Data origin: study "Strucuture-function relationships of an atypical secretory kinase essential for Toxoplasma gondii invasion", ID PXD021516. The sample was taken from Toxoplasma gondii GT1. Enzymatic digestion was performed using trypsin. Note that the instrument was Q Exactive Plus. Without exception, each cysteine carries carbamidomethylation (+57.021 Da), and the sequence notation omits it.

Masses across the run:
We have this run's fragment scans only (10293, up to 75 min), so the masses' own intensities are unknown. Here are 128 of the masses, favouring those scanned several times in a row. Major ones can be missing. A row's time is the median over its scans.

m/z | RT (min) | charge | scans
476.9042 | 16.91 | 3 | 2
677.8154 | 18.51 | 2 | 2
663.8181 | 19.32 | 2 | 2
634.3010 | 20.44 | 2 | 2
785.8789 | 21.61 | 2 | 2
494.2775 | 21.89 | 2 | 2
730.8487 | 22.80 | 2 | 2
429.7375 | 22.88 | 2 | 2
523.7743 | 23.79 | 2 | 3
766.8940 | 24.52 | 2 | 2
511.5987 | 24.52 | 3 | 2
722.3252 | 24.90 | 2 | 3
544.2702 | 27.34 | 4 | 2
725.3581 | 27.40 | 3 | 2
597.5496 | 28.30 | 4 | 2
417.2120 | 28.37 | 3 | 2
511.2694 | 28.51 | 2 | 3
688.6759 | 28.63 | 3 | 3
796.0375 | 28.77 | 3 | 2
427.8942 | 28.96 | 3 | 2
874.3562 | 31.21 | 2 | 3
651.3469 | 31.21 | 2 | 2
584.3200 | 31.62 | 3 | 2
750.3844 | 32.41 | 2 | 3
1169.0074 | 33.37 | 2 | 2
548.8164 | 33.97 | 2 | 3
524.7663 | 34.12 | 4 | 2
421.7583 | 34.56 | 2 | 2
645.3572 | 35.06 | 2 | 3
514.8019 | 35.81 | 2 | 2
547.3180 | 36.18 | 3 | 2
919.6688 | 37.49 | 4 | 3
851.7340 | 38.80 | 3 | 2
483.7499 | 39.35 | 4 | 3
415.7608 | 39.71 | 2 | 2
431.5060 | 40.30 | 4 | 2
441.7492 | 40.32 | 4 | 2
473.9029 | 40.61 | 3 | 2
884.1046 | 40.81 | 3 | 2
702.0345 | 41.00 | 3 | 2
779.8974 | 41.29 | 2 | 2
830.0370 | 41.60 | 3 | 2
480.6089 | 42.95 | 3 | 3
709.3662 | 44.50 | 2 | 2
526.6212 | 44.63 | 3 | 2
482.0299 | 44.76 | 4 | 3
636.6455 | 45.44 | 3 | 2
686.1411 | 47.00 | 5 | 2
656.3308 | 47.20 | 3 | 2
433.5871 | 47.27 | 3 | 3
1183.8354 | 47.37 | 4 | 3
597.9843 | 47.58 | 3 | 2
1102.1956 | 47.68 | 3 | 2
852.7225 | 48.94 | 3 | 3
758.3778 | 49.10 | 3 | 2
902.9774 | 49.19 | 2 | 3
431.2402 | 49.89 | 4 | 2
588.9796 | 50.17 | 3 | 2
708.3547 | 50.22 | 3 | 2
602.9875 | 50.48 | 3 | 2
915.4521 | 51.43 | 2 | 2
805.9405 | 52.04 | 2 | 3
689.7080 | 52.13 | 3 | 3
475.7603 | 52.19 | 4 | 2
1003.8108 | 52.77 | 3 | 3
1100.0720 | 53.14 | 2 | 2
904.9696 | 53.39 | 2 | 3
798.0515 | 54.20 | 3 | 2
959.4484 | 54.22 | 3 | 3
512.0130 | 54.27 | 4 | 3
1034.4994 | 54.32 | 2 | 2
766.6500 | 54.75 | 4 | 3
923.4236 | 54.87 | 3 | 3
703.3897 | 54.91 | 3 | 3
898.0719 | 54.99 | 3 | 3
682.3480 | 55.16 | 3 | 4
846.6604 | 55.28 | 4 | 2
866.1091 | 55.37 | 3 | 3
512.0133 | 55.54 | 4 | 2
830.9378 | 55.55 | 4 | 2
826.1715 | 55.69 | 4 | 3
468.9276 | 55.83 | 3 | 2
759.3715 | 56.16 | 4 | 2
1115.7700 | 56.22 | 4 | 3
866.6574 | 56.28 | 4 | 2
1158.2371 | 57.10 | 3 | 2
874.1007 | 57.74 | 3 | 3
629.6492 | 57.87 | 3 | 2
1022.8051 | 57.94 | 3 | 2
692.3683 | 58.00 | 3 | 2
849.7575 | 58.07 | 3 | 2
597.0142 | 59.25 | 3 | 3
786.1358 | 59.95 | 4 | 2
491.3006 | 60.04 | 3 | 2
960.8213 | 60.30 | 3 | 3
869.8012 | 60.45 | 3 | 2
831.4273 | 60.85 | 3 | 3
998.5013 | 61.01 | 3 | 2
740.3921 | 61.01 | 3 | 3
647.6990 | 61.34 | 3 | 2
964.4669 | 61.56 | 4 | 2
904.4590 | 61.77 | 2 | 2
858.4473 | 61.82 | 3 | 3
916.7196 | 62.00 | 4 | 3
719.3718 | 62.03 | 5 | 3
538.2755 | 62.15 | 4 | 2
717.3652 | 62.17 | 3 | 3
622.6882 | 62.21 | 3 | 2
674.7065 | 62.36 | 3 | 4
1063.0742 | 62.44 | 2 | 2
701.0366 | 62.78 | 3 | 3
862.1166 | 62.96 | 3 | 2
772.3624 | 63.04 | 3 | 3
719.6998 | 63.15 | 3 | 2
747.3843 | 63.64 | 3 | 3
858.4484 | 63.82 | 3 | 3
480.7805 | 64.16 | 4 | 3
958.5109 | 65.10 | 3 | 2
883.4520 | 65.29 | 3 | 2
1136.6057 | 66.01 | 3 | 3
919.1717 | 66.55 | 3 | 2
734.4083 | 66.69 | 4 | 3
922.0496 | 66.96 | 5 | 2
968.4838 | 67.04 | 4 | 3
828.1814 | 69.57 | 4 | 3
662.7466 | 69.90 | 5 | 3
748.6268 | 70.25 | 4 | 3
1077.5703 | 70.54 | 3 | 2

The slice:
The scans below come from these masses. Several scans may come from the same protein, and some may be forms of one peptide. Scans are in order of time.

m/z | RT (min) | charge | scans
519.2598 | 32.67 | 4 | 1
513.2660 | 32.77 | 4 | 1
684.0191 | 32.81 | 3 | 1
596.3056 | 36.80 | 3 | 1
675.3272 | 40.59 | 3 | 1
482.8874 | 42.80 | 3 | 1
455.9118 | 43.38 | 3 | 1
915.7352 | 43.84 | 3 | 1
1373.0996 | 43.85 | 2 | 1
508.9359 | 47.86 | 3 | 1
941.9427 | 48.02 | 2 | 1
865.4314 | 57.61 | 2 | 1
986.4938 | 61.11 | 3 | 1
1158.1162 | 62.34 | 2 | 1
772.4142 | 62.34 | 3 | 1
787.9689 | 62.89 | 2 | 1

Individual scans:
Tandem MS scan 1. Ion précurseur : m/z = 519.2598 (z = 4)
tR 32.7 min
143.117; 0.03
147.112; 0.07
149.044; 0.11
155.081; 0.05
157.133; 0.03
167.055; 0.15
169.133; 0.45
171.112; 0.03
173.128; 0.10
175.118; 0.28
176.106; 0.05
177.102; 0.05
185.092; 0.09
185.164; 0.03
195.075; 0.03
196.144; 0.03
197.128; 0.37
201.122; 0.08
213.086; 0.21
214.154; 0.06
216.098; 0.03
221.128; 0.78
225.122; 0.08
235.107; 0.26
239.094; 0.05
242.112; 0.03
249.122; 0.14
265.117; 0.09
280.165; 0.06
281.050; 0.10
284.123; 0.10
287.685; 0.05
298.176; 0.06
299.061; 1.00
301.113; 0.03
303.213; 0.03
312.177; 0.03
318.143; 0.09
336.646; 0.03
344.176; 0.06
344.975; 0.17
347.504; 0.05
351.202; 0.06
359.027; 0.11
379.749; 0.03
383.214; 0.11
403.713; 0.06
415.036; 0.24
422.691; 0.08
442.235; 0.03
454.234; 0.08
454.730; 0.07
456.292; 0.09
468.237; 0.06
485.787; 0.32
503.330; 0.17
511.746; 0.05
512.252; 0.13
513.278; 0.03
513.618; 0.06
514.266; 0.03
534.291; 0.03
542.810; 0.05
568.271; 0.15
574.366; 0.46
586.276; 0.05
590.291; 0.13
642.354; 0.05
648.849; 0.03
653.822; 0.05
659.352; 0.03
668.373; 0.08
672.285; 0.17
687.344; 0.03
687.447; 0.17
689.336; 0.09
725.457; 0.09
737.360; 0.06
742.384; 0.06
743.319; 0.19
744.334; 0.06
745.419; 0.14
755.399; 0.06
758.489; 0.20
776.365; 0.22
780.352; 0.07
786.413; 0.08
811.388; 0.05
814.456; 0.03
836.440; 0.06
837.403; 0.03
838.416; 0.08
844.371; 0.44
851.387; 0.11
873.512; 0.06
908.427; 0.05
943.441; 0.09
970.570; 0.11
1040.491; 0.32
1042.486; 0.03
Assigned peaks: 175.118 y1+; 312.177 y2+; 383.214 y3+; 512.252 y4+; 672.285 y5+; 336.646 y5++; 743.319 y6+; 844.371 y7+; 422.691 y7++; 943.441 y8+; 1040.491 y9+; 347.504 y9+++; 590.291 y16+++; 249.122 b2+; 838.416 b8+; 468.237 b9++; 511.746 y9-H2O++; 837.403 b16-H2O++; 221.128 a2+; 280.165 int. PVT-H2O; 298.176 int. PVT; 318.143 int. PGY; 514.266 int. PGYPV
ID: TFGSKPGYPVPVTACEAHR (confidence 99%)
From: Inositol polyphosphate-related phosphatase domain-containing protein (TGGT1_202200, S7UVE2)

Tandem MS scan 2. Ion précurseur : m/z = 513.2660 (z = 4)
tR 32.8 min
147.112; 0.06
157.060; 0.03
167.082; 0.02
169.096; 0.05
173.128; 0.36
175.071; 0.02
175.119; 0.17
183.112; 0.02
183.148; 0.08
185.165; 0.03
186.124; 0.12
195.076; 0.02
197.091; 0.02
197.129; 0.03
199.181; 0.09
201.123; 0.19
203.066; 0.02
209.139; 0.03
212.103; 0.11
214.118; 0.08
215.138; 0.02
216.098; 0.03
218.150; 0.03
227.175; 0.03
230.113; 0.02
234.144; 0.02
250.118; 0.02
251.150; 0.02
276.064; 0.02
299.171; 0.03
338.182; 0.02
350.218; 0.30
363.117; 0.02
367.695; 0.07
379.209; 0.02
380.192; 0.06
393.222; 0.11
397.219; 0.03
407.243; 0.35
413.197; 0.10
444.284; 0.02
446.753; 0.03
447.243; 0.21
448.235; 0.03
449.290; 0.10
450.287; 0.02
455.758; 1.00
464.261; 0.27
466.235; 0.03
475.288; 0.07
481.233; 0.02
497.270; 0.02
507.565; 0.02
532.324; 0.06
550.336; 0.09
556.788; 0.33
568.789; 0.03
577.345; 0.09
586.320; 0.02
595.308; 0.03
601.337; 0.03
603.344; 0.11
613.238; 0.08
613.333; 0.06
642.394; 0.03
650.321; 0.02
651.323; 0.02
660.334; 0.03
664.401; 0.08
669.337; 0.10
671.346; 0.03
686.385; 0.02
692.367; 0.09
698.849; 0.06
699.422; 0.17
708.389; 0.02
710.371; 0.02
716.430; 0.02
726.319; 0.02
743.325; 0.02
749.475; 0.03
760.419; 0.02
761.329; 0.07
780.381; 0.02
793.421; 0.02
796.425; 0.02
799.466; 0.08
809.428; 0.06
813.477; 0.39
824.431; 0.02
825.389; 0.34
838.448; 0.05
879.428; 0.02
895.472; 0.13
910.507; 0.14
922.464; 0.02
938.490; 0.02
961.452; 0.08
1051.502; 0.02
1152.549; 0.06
Assigned peaks: 175.119 y1+; 642.394 y5+; 699.422 y6+; 910.507 y8+; 455.758 y8++; 556.788 y10++; 613.333 y11++; 350.218 b3+; 449.290 b4+; 550.336 b5+; 710.371 b6+; 825.389 b7+; 413.197 b7++; 938.490 b8+; 497.270 y4-NH3+; 796.425 y7-NH3+; 446.753 y8-H2O++; 447.243 y8-NH3++; 532.324 b5-H2O+; 692.367 b6-H2O+; 185.165 a2+; 173.128 int. VT-CO; 175.071 int. SD-CO; 183.112 int. VT-H2O; 186.124 int. GK; 201.123 int. VT; 203.066 int. SD; 212.103 int. PN; 251.150 int. LH; 276.064 int. CD; 338.182 int. HVT; 397.219 int. PNGK
ID: VLHVTCDISDPNGKPLER (confidence 99%)
From: Lengsin (TGGT1_273490, S7WJT1)

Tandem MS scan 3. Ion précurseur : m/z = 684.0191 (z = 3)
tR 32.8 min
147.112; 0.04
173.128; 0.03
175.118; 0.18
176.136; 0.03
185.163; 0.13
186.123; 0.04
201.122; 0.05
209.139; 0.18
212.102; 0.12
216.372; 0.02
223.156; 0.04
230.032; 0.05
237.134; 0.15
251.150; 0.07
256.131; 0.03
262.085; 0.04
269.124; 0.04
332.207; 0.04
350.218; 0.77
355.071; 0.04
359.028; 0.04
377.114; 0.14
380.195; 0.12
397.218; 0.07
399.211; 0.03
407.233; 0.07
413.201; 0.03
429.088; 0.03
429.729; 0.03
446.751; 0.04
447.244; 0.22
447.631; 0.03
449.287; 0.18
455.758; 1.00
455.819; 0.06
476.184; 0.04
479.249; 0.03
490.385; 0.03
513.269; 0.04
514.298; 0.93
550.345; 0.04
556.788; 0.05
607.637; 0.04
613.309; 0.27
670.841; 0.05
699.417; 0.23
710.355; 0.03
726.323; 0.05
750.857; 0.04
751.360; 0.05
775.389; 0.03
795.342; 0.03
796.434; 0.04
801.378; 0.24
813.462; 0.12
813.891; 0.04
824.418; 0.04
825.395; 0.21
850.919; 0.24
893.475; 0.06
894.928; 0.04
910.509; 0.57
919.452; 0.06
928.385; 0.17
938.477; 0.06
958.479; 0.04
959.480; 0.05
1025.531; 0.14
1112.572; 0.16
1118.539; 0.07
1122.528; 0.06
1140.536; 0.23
Same neutral mass as scan 2, in a different charge state and at about the same time. The peaks in common include scan 2's b7+, b7++, b8+, y1+, y6+, y8+, y8++ and y10++.
Assigned peaks: 175.118 y1+; 514.298 y4+; 699.417 y6+; 813.462 y7+; 407.233 y7++; 910.509 y8+; 455.758 y8++; 1025.531 y9+; 513.269 y9++; 1112.572 y10+; 556.788 y10++; 670.841 y12++; 750.857 y13++; 801.378 y14++; 850.919 y15++; 919.452 y16++; 350.218 b3+; 449.287 b4+; 550.345 b5+; 710.355 b6+; 825.395 b7+; 413.201 b7++; 938.477 b8+; 1140.536 b10+; 796.434 y7-NH3+; 893.475 y8-NH3+; 446.751 y8-H2O++; 447.244 y8-NH3++; 332.207 b3-H2O+; 1122.528 b10-H2O+; 185.163 a2+; 173.128 int. VT-CO; 186.123 int. GK; 201.122 int. VT; 209.139 int. HV-CO; 212.102 int. PN; 223.156 int. LH-CO; 237.134 int. HV; 251.150 int. LH; 262.085 int. TC; 269.124 int. PNG; 377.114 int. TCD; 397.218 int. PNGK; 476.184 int. VTCD; 751.360 y13++ isotope
ID: VLHVTCDISDPNGKPLER (confidence 99%)
From: Lengsin (TGGT1_273490, S7WJT1)

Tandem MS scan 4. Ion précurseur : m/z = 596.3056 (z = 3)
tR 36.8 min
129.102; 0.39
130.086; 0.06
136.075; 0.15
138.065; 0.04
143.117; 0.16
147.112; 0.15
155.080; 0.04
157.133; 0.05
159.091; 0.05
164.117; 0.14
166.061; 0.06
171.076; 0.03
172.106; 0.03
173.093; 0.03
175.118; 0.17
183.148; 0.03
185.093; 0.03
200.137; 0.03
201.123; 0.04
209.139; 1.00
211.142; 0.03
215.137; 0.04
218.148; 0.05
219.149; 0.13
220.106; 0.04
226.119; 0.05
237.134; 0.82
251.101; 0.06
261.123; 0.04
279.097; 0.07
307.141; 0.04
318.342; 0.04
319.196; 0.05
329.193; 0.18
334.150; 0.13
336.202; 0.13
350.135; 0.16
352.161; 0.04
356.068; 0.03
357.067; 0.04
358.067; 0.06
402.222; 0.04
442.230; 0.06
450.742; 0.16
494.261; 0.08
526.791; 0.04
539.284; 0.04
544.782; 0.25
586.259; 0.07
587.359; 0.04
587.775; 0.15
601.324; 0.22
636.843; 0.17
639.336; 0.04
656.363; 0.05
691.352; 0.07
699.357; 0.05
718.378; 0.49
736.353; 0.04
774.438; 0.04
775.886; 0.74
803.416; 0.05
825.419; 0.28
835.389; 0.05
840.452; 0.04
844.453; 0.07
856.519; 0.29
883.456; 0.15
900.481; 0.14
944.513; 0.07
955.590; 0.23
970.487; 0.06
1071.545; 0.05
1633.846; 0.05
Assigned peaks: 175.118 y1+; 329.193 y3+; 656.363 y7+; 803.416 y8+; 402.222 y8++; 900.481 y9+; 450.742 y9++; 494.261 y10++; 544.782 y11++; 601.324 y12++; 636.843 y13++; 718.378 y14++; 775.886 y15++; 825.419 y16++; 237.134 b2+; 352.161 b3+; 586.259 b5+; 699.357 b6+; 639.336 y7-NH3+; 883.456 y9-NH3+; 442.230 y9-NH3++; 970.487 y10-NH3+; 1071.545 y11-NH3+; 334.150 b3-H2O+; 209.139 a2+; 155.080 int. PG; 185.093 int. SP; 215.137 int. IT; 251.101 int. DY-CO; 279.097 int. DY; 350.135 int. DYA; 136.075 Y immonium
ID: HVDYAITSPFGGGRPGR (confidence 99%)
From: Ribosomal protein RPS9 (TGGT1_248480, A0A125YWF5)

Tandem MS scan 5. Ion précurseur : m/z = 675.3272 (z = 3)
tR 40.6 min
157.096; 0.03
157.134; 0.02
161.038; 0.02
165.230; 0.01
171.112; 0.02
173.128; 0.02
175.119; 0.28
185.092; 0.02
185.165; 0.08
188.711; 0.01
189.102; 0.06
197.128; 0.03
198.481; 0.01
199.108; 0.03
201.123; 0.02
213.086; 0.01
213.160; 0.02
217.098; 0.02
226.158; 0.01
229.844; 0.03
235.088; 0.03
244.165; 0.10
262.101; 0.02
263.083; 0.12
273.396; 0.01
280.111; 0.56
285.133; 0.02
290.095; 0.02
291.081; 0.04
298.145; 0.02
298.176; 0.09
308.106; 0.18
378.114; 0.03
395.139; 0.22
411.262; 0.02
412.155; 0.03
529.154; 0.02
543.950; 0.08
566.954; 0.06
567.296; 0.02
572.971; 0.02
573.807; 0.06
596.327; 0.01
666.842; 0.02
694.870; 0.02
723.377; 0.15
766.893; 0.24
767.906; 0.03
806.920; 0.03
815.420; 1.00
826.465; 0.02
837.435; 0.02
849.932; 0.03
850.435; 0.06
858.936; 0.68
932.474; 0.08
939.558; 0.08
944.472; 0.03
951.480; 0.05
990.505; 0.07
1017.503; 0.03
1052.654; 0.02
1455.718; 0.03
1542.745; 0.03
Assigned peaks: 175.119 y1+; 990.505 y9+; 573.807 y10++; 694.870 y12++; 723.377 y13++; 766.893 y14++; 815.420 y15++; 543.950 y15+++; 858.936 y16++; 932.474 y17++; 308.106 b2+; 395.139 b3+; 806.920 y15-NH3++; 849.932 y16-H2O++; 850.435 y16-NH3++; 290.095 b2-H2O+; 280.111 a2+; 157.096 int. SP-CO; 171.112 int. GL; 185.092 int. SP
ID: CFSPSGLERPQGTGFLDR (confidence 99%)
From: Inositol polyphosphate-related phosphatase domain-containing protein (TGGT1_202200, S7UVE2)

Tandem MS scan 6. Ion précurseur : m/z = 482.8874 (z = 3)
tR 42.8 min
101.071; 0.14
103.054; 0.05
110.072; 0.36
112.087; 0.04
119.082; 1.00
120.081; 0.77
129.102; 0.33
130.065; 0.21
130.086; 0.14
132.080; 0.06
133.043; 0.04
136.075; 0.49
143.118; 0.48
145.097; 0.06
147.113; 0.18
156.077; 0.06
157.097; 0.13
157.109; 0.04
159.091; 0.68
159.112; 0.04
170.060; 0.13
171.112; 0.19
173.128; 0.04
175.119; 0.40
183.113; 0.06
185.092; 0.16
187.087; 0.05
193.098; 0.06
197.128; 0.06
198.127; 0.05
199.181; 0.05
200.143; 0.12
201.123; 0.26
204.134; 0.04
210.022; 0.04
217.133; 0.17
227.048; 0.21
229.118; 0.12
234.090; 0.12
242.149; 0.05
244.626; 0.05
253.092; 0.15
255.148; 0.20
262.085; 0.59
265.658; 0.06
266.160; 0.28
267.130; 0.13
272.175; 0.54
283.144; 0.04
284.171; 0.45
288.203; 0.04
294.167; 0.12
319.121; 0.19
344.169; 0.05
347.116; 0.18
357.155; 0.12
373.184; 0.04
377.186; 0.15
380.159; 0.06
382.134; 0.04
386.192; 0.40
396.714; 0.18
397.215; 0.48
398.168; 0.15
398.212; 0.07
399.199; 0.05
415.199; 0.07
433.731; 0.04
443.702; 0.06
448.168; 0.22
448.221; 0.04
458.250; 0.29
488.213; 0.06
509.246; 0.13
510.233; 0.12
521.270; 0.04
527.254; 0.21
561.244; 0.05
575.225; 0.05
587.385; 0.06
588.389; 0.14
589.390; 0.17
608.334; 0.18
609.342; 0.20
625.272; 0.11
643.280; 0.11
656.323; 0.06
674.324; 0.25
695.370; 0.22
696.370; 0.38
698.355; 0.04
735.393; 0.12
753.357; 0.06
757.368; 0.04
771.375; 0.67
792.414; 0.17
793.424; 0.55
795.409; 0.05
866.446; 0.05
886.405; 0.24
Assigned peaks: 147.113 y1+; 284.171 y2+; 399.199 y3+; 527.254 y4+; 674.324 y5+; 771.375 y6+; 386.192 y6++; 886.405 y7+; 443.702 y7++; 262.085 b2+; 448.168 b3+; 561.244 b4+; 129.102 y1-H2O+; 130.086 y1-NH3+; 266.160 y2-H2O+; 509.246 y4-H2O+; 510.233 y4-NH3+; 656.323 y5-H2O+; 753.357 y6-H2O+; 377.186 y6-H2O++; 234.090 a2+; 373.184 int. PFQ; 415.199 int. WID; 488.213 int. DPFQ; 575.225 int. CWID; 625.272 int. PFQDH; 101.071 Q immonium; 110.072 H immonium; 120.081 F immonium; 133.043 C(cam) immonium; 159.091 W immonium
ID: TCWIDPFQDHK (confidence 99%)
From: Lengsin (TGGT1_273490, S7WJT1)

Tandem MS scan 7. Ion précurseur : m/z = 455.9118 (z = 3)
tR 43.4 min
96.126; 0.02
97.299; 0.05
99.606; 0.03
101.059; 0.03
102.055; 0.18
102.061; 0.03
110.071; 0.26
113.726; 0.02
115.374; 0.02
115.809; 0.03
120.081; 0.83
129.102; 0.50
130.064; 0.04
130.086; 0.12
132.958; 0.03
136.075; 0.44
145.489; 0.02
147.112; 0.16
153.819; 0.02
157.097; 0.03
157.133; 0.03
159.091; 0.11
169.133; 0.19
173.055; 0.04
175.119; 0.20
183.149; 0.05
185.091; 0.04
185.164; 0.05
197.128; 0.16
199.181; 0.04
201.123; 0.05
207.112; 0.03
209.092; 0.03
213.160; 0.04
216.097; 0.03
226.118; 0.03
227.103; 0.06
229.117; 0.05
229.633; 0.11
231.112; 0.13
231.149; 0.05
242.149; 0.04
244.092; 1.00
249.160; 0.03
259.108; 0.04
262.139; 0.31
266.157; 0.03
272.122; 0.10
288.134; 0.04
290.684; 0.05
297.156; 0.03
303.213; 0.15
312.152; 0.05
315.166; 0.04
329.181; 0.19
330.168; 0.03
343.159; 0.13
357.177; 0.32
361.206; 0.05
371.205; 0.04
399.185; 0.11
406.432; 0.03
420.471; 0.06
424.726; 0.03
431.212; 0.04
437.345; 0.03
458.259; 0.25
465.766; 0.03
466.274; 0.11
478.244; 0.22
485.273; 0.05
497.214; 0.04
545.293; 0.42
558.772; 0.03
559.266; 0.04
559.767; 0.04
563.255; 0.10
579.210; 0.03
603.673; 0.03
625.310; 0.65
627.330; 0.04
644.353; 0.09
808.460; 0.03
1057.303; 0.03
Assigned peaks: 147.112 y1+; 262.139 y2+; 361.206 y3+; 458.259 y4+; 229.633 y4++; 545.293 y5+; 644.353 y6+; 371.205 y7++; 478.244 b3+; 625.310 b4+; 129.102 y1-H2O+; 130.086 y1-NH3+; 627.330 y6-NH3+; 231.112 b3-NH3++; 157.097 int. SP-CO; 169.133 int. PV-CO; 185.091 int. SP; 197.128 int. PV; 312.152 int. PVD; 399.185 int. SPVD; 497.214 int. WYF; 120.081 F immonium; 136.075 Y immonium; 159.091 W immonium
ID: KWYFPVSPVDK (confidence 99%)
From: Lengsin (TGGT1_273490, S7WJT1)

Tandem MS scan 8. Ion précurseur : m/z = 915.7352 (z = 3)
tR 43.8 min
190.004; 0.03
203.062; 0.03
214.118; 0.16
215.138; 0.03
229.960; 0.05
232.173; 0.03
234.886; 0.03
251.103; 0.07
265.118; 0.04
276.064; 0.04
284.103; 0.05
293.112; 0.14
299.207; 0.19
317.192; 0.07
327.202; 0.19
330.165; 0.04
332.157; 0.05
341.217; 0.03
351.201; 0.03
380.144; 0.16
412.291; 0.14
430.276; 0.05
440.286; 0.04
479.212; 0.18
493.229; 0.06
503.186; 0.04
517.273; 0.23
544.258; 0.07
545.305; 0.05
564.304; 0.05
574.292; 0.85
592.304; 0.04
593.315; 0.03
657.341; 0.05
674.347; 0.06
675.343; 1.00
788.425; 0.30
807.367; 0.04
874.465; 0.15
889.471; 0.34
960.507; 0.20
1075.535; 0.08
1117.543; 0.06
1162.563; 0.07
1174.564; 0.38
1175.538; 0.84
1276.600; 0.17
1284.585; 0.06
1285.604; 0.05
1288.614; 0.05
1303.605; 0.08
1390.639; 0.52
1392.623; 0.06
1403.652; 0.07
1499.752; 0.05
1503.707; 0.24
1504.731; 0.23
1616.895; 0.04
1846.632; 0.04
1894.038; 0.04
Assigned peaks: 517.273 y5+; 574.292 y6+; 675.343 y7+; 788.425 y8+; 889.471 y9+; 960.507 y10+; 1075.535 y11+; 1162.563 y12+; 1276.600 y13+; 479.212 b4+; 332.157 b3-H2O+; 215.138 int. TL; 251.103 int. SY; 265.118 int. YE-CO; 276.064 int. DC; 293.112 int. YE; 380.144 int. SYE; 493.229 int. SYEI; 503.186 int. WNSD
ID: VSYEIDCEEGTWNSDATLTGPTGSR (confidence 90%)
From: Lengsin (TGGT1_273490, S7WJT1)

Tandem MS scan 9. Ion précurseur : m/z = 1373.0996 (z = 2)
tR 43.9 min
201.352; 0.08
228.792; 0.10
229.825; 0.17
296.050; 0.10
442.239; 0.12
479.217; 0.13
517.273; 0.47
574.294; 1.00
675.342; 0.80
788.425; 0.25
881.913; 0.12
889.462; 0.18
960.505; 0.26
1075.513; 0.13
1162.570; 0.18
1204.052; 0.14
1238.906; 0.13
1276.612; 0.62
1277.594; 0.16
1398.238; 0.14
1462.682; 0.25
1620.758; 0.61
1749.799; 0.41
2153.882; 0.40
The same neutral mass as scan 8, in a different charge state and at about the same time. Shared peaks include scan 8's y5+, y6+, y7+, y8+, y9+, y10+, y12+ and y13+.
Assigned peaks: 517.273 y5+; 574.294 y6+; 675.342 y7+; 788.425 y8+; 889.462 y9+; 960.505 y10+; 1162.570 y12+; 1276.612 y13+; 1462.682 y14+; 1620.758 y16+; 1749.799 y17+; 2153.882 y20+; 479.217 b4+
ID: VSYEIDCEEGTWNSDATLTGPTGSR (confidence 99%)
From: Lengsin (TGGT1_273490, S7WJT1)

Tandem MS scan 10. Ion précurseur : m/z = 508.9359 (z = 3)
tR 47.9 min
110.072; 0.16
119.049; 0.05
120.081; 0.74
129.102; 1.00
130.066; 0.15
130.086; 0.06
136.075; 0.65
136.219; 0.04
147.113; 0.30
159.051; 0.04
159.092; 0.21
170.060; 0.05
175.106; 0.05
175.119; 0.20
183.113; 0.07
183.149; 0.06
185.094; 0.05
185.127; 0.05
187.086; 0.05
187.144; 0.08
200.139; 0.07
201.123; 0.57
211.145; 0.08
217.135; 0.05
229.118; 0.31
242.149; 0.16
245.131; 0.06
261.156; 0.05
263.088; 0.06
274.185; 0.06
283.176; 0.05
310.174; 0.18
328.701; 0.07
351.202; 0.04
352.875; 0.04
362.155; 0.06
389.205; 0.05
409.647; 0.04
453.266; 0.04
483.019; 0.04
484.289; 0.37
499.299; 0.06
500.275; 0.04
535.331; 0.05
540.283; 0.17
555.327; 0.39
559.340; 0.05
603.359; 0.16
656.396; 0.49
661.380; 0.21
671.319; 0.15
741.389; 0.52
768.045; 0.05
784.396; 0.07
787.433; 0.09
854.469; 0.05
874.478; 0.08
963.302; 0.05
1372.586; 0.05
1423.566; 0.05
Assigned peaks: 147.113 y1+; 310.174 y2+; 540.283 y4+; 671.319 y5+; 784.396 y6+; 484.289 b4+; 555.327 b5+; 741.389 b7+; 854.469 b8+; 129.102 y1-H2O+; 130.086 y1-NH3+; 362.155 int. MMV; 136.075 Y immonium
ID: RLVDAADLMMVYK (confidence 99%)
From: Lengsin (TGGT1_273490, S7WJT1)

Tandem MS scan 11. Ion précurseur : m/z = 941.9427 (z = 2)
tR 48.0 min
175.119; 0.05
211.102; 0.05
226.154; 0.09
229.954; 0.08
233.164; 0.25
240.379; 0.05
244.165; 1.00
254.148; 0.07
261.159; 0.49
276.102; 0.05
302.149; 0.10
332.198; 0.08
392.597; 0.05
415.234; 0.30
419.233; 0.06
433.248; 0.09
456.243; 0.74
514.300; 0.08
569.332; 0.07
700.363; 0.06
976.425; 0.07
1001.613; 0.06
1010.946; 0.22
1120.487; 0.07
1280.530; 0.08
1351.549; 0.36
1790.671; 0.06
Assigned peaks: 244.165 y2+; 456.243 y4+; 569.332 y5+; 700.363 y6+; 1120.487 y10+; 1280.530 y11+; 1351.549 y12+; 261.159 b2+; 332.198 b3+; 433.248 b4+; 226.154 y2-H2O+; 415.234 b4-H2O+; 514.300 b5-H2O+; 233.164 a2+
ID: LFATVACSDMSMIPDPK (confidence 99%)
From: Lengsin (TGGT1_273490, S7WJT1)

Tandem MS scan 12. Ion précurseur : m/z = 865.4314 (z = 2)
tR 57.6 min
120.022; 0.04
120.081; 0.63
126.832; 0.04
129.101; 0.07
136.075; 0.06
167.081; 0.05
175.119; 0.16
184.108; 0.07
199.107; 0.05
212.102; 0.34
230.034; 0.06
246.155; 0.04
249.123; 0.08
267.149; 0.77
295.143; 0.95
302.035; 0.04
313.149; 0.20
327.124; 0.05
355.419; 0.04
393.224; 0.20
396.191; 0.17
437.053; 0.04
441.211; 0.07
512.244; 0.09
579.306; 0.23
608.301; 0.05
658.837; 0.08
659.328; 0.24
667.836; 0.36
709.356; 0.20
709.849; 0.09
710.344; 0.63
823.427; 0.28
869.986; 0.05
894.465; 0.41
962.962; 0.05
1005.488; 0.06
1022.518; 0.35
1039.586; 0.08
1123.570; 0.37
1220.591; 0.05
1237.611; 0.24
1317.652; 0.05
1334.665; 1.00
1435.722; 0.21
Assigned peaks: 175.119 y1+; 246.155 y2+; 393.224 y3+; 579.306 y4+; 710.344 y5+; 823.427 y6+; 894.465 y7+; 1022.518 y8+; 1123.570 y9+; 1237.611 y10+; 1334.665 y11+; 667.836 y11++; 1435.722 y12+; 295.143 b2+; 396.191 b3+; 1005.488 y8-NH3+; 1220.591 y10-NH3+; 658.837 y11-H2O++; 659.328 y11-NH3++; 709.356 y12-H2O++; 709.849 y12-NH3++; 267.149 a2+; 184.108 int. PN-CO; 199.107 int. TP; 212.102 int. PN; 249.123 int. FT; 313.149 int. TPN; 441.211 int. PNTQ; 512.244 int. PNTQA; 120.081 F immonium
ID: FFTPNTQAIMWFAR (confidence 99%)
From: Inositol polyphosphate-related phosphatase domain-containing protein (TGGT1_202200, S7UVE2)

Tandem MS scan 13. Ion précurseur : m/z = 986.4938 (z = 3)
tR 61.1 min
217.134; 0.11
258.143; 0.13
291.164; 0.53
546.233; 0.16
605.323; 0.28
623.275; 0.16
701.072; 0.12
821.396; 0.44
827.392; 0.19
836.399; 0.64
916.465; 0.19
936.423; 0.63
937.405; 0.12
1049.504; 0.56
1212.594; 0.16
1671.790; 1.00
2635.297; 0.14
Assigned peaks: 291.164 y3+; 605.323 y7+; 821.396 y9+; 936.423 y10+; 1049.504 y11+; 1212.594 y12+; 1671.790 y16+; 836.399 y16++; 546.233 b5+; 916.465 b9+; 827.392 y16-H2O++; 258.143 int. TGV
ID: TSEEVLTGVSGLIPFTNYLDSEGGSISGK (confidence 90%)
From: Inositol polyphosphate-related phosphatase domain-containing protein (TGGT1_202200, S7UVE2)

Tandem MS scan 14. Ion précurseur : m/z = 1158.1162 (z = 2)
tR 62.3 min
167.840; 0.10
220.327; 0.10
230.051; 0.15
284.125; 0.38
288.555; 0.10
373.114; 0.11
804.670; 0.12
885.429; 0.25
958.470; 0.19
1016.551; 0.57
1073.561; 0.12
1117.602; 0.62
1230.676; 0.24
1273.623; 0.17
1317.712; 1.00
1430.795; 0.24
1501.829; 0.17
Assigned peaks: 1016.551 y9+; 1117.602 y10+; 1230.676 y11+; 1317.712 y12+; 1430.795 y13+; 1501.829 y14+; 885.429 b9+; 284.125 b3-H2O+
ID: DSVLDGLNAISITPTWTLSGVR (confidence 90%)
From: Inositol polyphosphate-related phosphatase domain-containing protein (TGGT1_202200, S7UVE2)

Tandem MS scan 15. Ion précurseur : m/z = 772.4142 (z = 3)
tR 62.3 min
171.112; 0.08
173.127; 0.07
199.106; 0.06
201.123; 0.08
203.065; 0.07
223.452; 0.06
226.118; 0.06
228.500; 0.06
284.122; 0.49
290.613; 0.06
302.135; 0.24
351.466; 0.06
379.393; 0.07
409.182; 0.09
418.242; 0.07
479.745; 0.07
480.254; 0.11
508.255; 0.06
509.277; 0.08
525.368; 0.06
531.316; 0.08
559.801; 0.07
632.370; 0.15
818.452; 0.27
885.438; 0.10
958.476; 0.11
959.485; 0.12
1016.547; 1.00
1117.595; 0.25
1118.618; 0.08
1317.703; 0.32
The same neutral mass as scan 14, at another charge and at about the same time. The peaks in common include scan 14's b9+, y9+, y10+ and y12+.
Assigned peaks: 418.242 y4+; 531.316 y5+; 632.370 y6+; 818.452 y7+; 1016.547 y9+; 1117.595 y10+; 1317.703 y12+; 203.065 b2+; 302.135 b3+; 885.438 b9+; 284.122 b3-H2O+; 171.112 int. GL; 173.127 int. IS-CO; 199.106 int. TP; 201.123 int. IS
ID: DSVLDGLNAISITPTWTLSGVR (confidence 90%)
From: Inositol polyphosphate-related phosphatase domain-containing protein (TGGT1_202200, S7UVE2)

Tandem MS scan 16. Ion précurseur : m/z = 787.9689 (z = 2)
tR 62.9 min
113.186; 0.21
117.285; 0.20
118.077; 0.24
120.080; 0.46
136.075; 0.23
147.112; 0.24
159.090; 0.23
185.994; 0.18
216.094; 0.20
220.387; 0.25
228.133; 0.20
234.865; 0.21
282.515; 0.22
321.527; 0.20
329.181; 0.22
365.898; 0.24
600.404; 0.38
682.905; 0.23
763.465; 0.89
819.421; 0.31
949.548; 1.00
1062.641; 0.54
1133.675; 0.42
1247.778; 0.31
Assigned peaks: 147.112 y1+; 600.404 y6+; 763.465 y7+; 949.548 y8+; 1062.641 y9+; 1133.675 y10+; 329.181 b3+; 228.133 int. IGG; 136.075 Y immonium; 159.090 W immonium
ID: LSQLALWYIGGLLK (confidence 99%)
From: Lengsin (TGGT1_273490, S7WJT1)

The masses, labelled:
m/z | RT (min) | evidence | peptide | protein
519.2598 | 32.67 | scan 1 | TFGSKPGYPVPVTACEAHR | Inositol polyphosphate-related phosphatase domain-containing protein (S7UVE2)
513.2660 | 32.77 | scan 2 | VLHVTCDISDPNGKPLER | Lengsin (S7WJT1)
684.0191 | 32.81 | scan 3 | VLHVTCDISDPNGKPLER | Lengsin (S7WJT1)
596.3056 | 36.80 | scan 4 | HVDYAITSPFGGGRPGR | Ribosomal protein RPS9 (A0A125YWF5)
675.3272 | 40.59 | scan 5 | CFSPSGLERPQGTGFLDR | Inositol polyphosphate-related phosphatase domain-containing protein (S7UVE2)
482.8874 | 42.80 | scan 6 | TCWIDPFQDHK | Lengsin (S7WJT1)
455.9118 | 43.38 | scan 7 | KWYFPVSPVDK | Lengsin (S7WJT1)
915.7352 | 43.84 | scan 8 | VSYEIDCEEGTWNSDATLTGPTGSR | Lengsin (S7WJT1)
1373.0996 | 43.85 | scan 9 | VSYEIDCEEGTWNSDATLTGPTGSR | Lengsin (S7WJT1)
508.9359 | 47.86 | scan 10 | RLVDAADLMMVYK | Lengsin (S7WJT1)
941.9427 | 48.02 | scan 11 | LFATVACSDMSMIPDPK | Lengsin (S7WJT1)
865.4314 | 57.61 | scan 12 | FFTPNTQAIMWFAR | Inositol polyphosphate-related phosphatase domain-containing protein (S7UVE2)
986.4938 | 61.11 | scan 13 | TSEEVLTGVSGLIPFTNYLDSEGGSISGK | Inositol polyphosphate-related phosphatase domain-containing protein (S7UVE2)
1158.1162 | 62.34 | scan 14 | DSVLDGLNAISITPTWTLSGVR | Inositol polyphosphate-related phosphatase domain-containing protein (S7UVE2)
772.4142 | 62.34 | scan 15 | DSVLDGLNAISITPTWTLSGVR | Inositol polyphosphate-related phosphatase domain-containing protein (S7UVE2)
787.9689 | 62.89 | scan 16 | LSQLALWYIGGLLK | Lengsin (S7WJT1)

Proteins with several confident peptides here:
- Scans 1, 5, 12, 13, 14 and 15: 5 peptides of Inositol polyphosphate-related phosphatase domain-containing protein (TGGT1_202200, S7UVE2). These scans cover residues 286-304, 468-489, 504-517, 609-637 and 729-746 of its 793 residues.
- Scans 2, 3, 6, 7, 8, 9, 10, 11 and 16: 7 peptides of Lengsin (TGGT1_273490, S7WJT1). These scans cover residues 64-109, 154-178, 188-198, 237-249 and 302-315 of its 479 residues.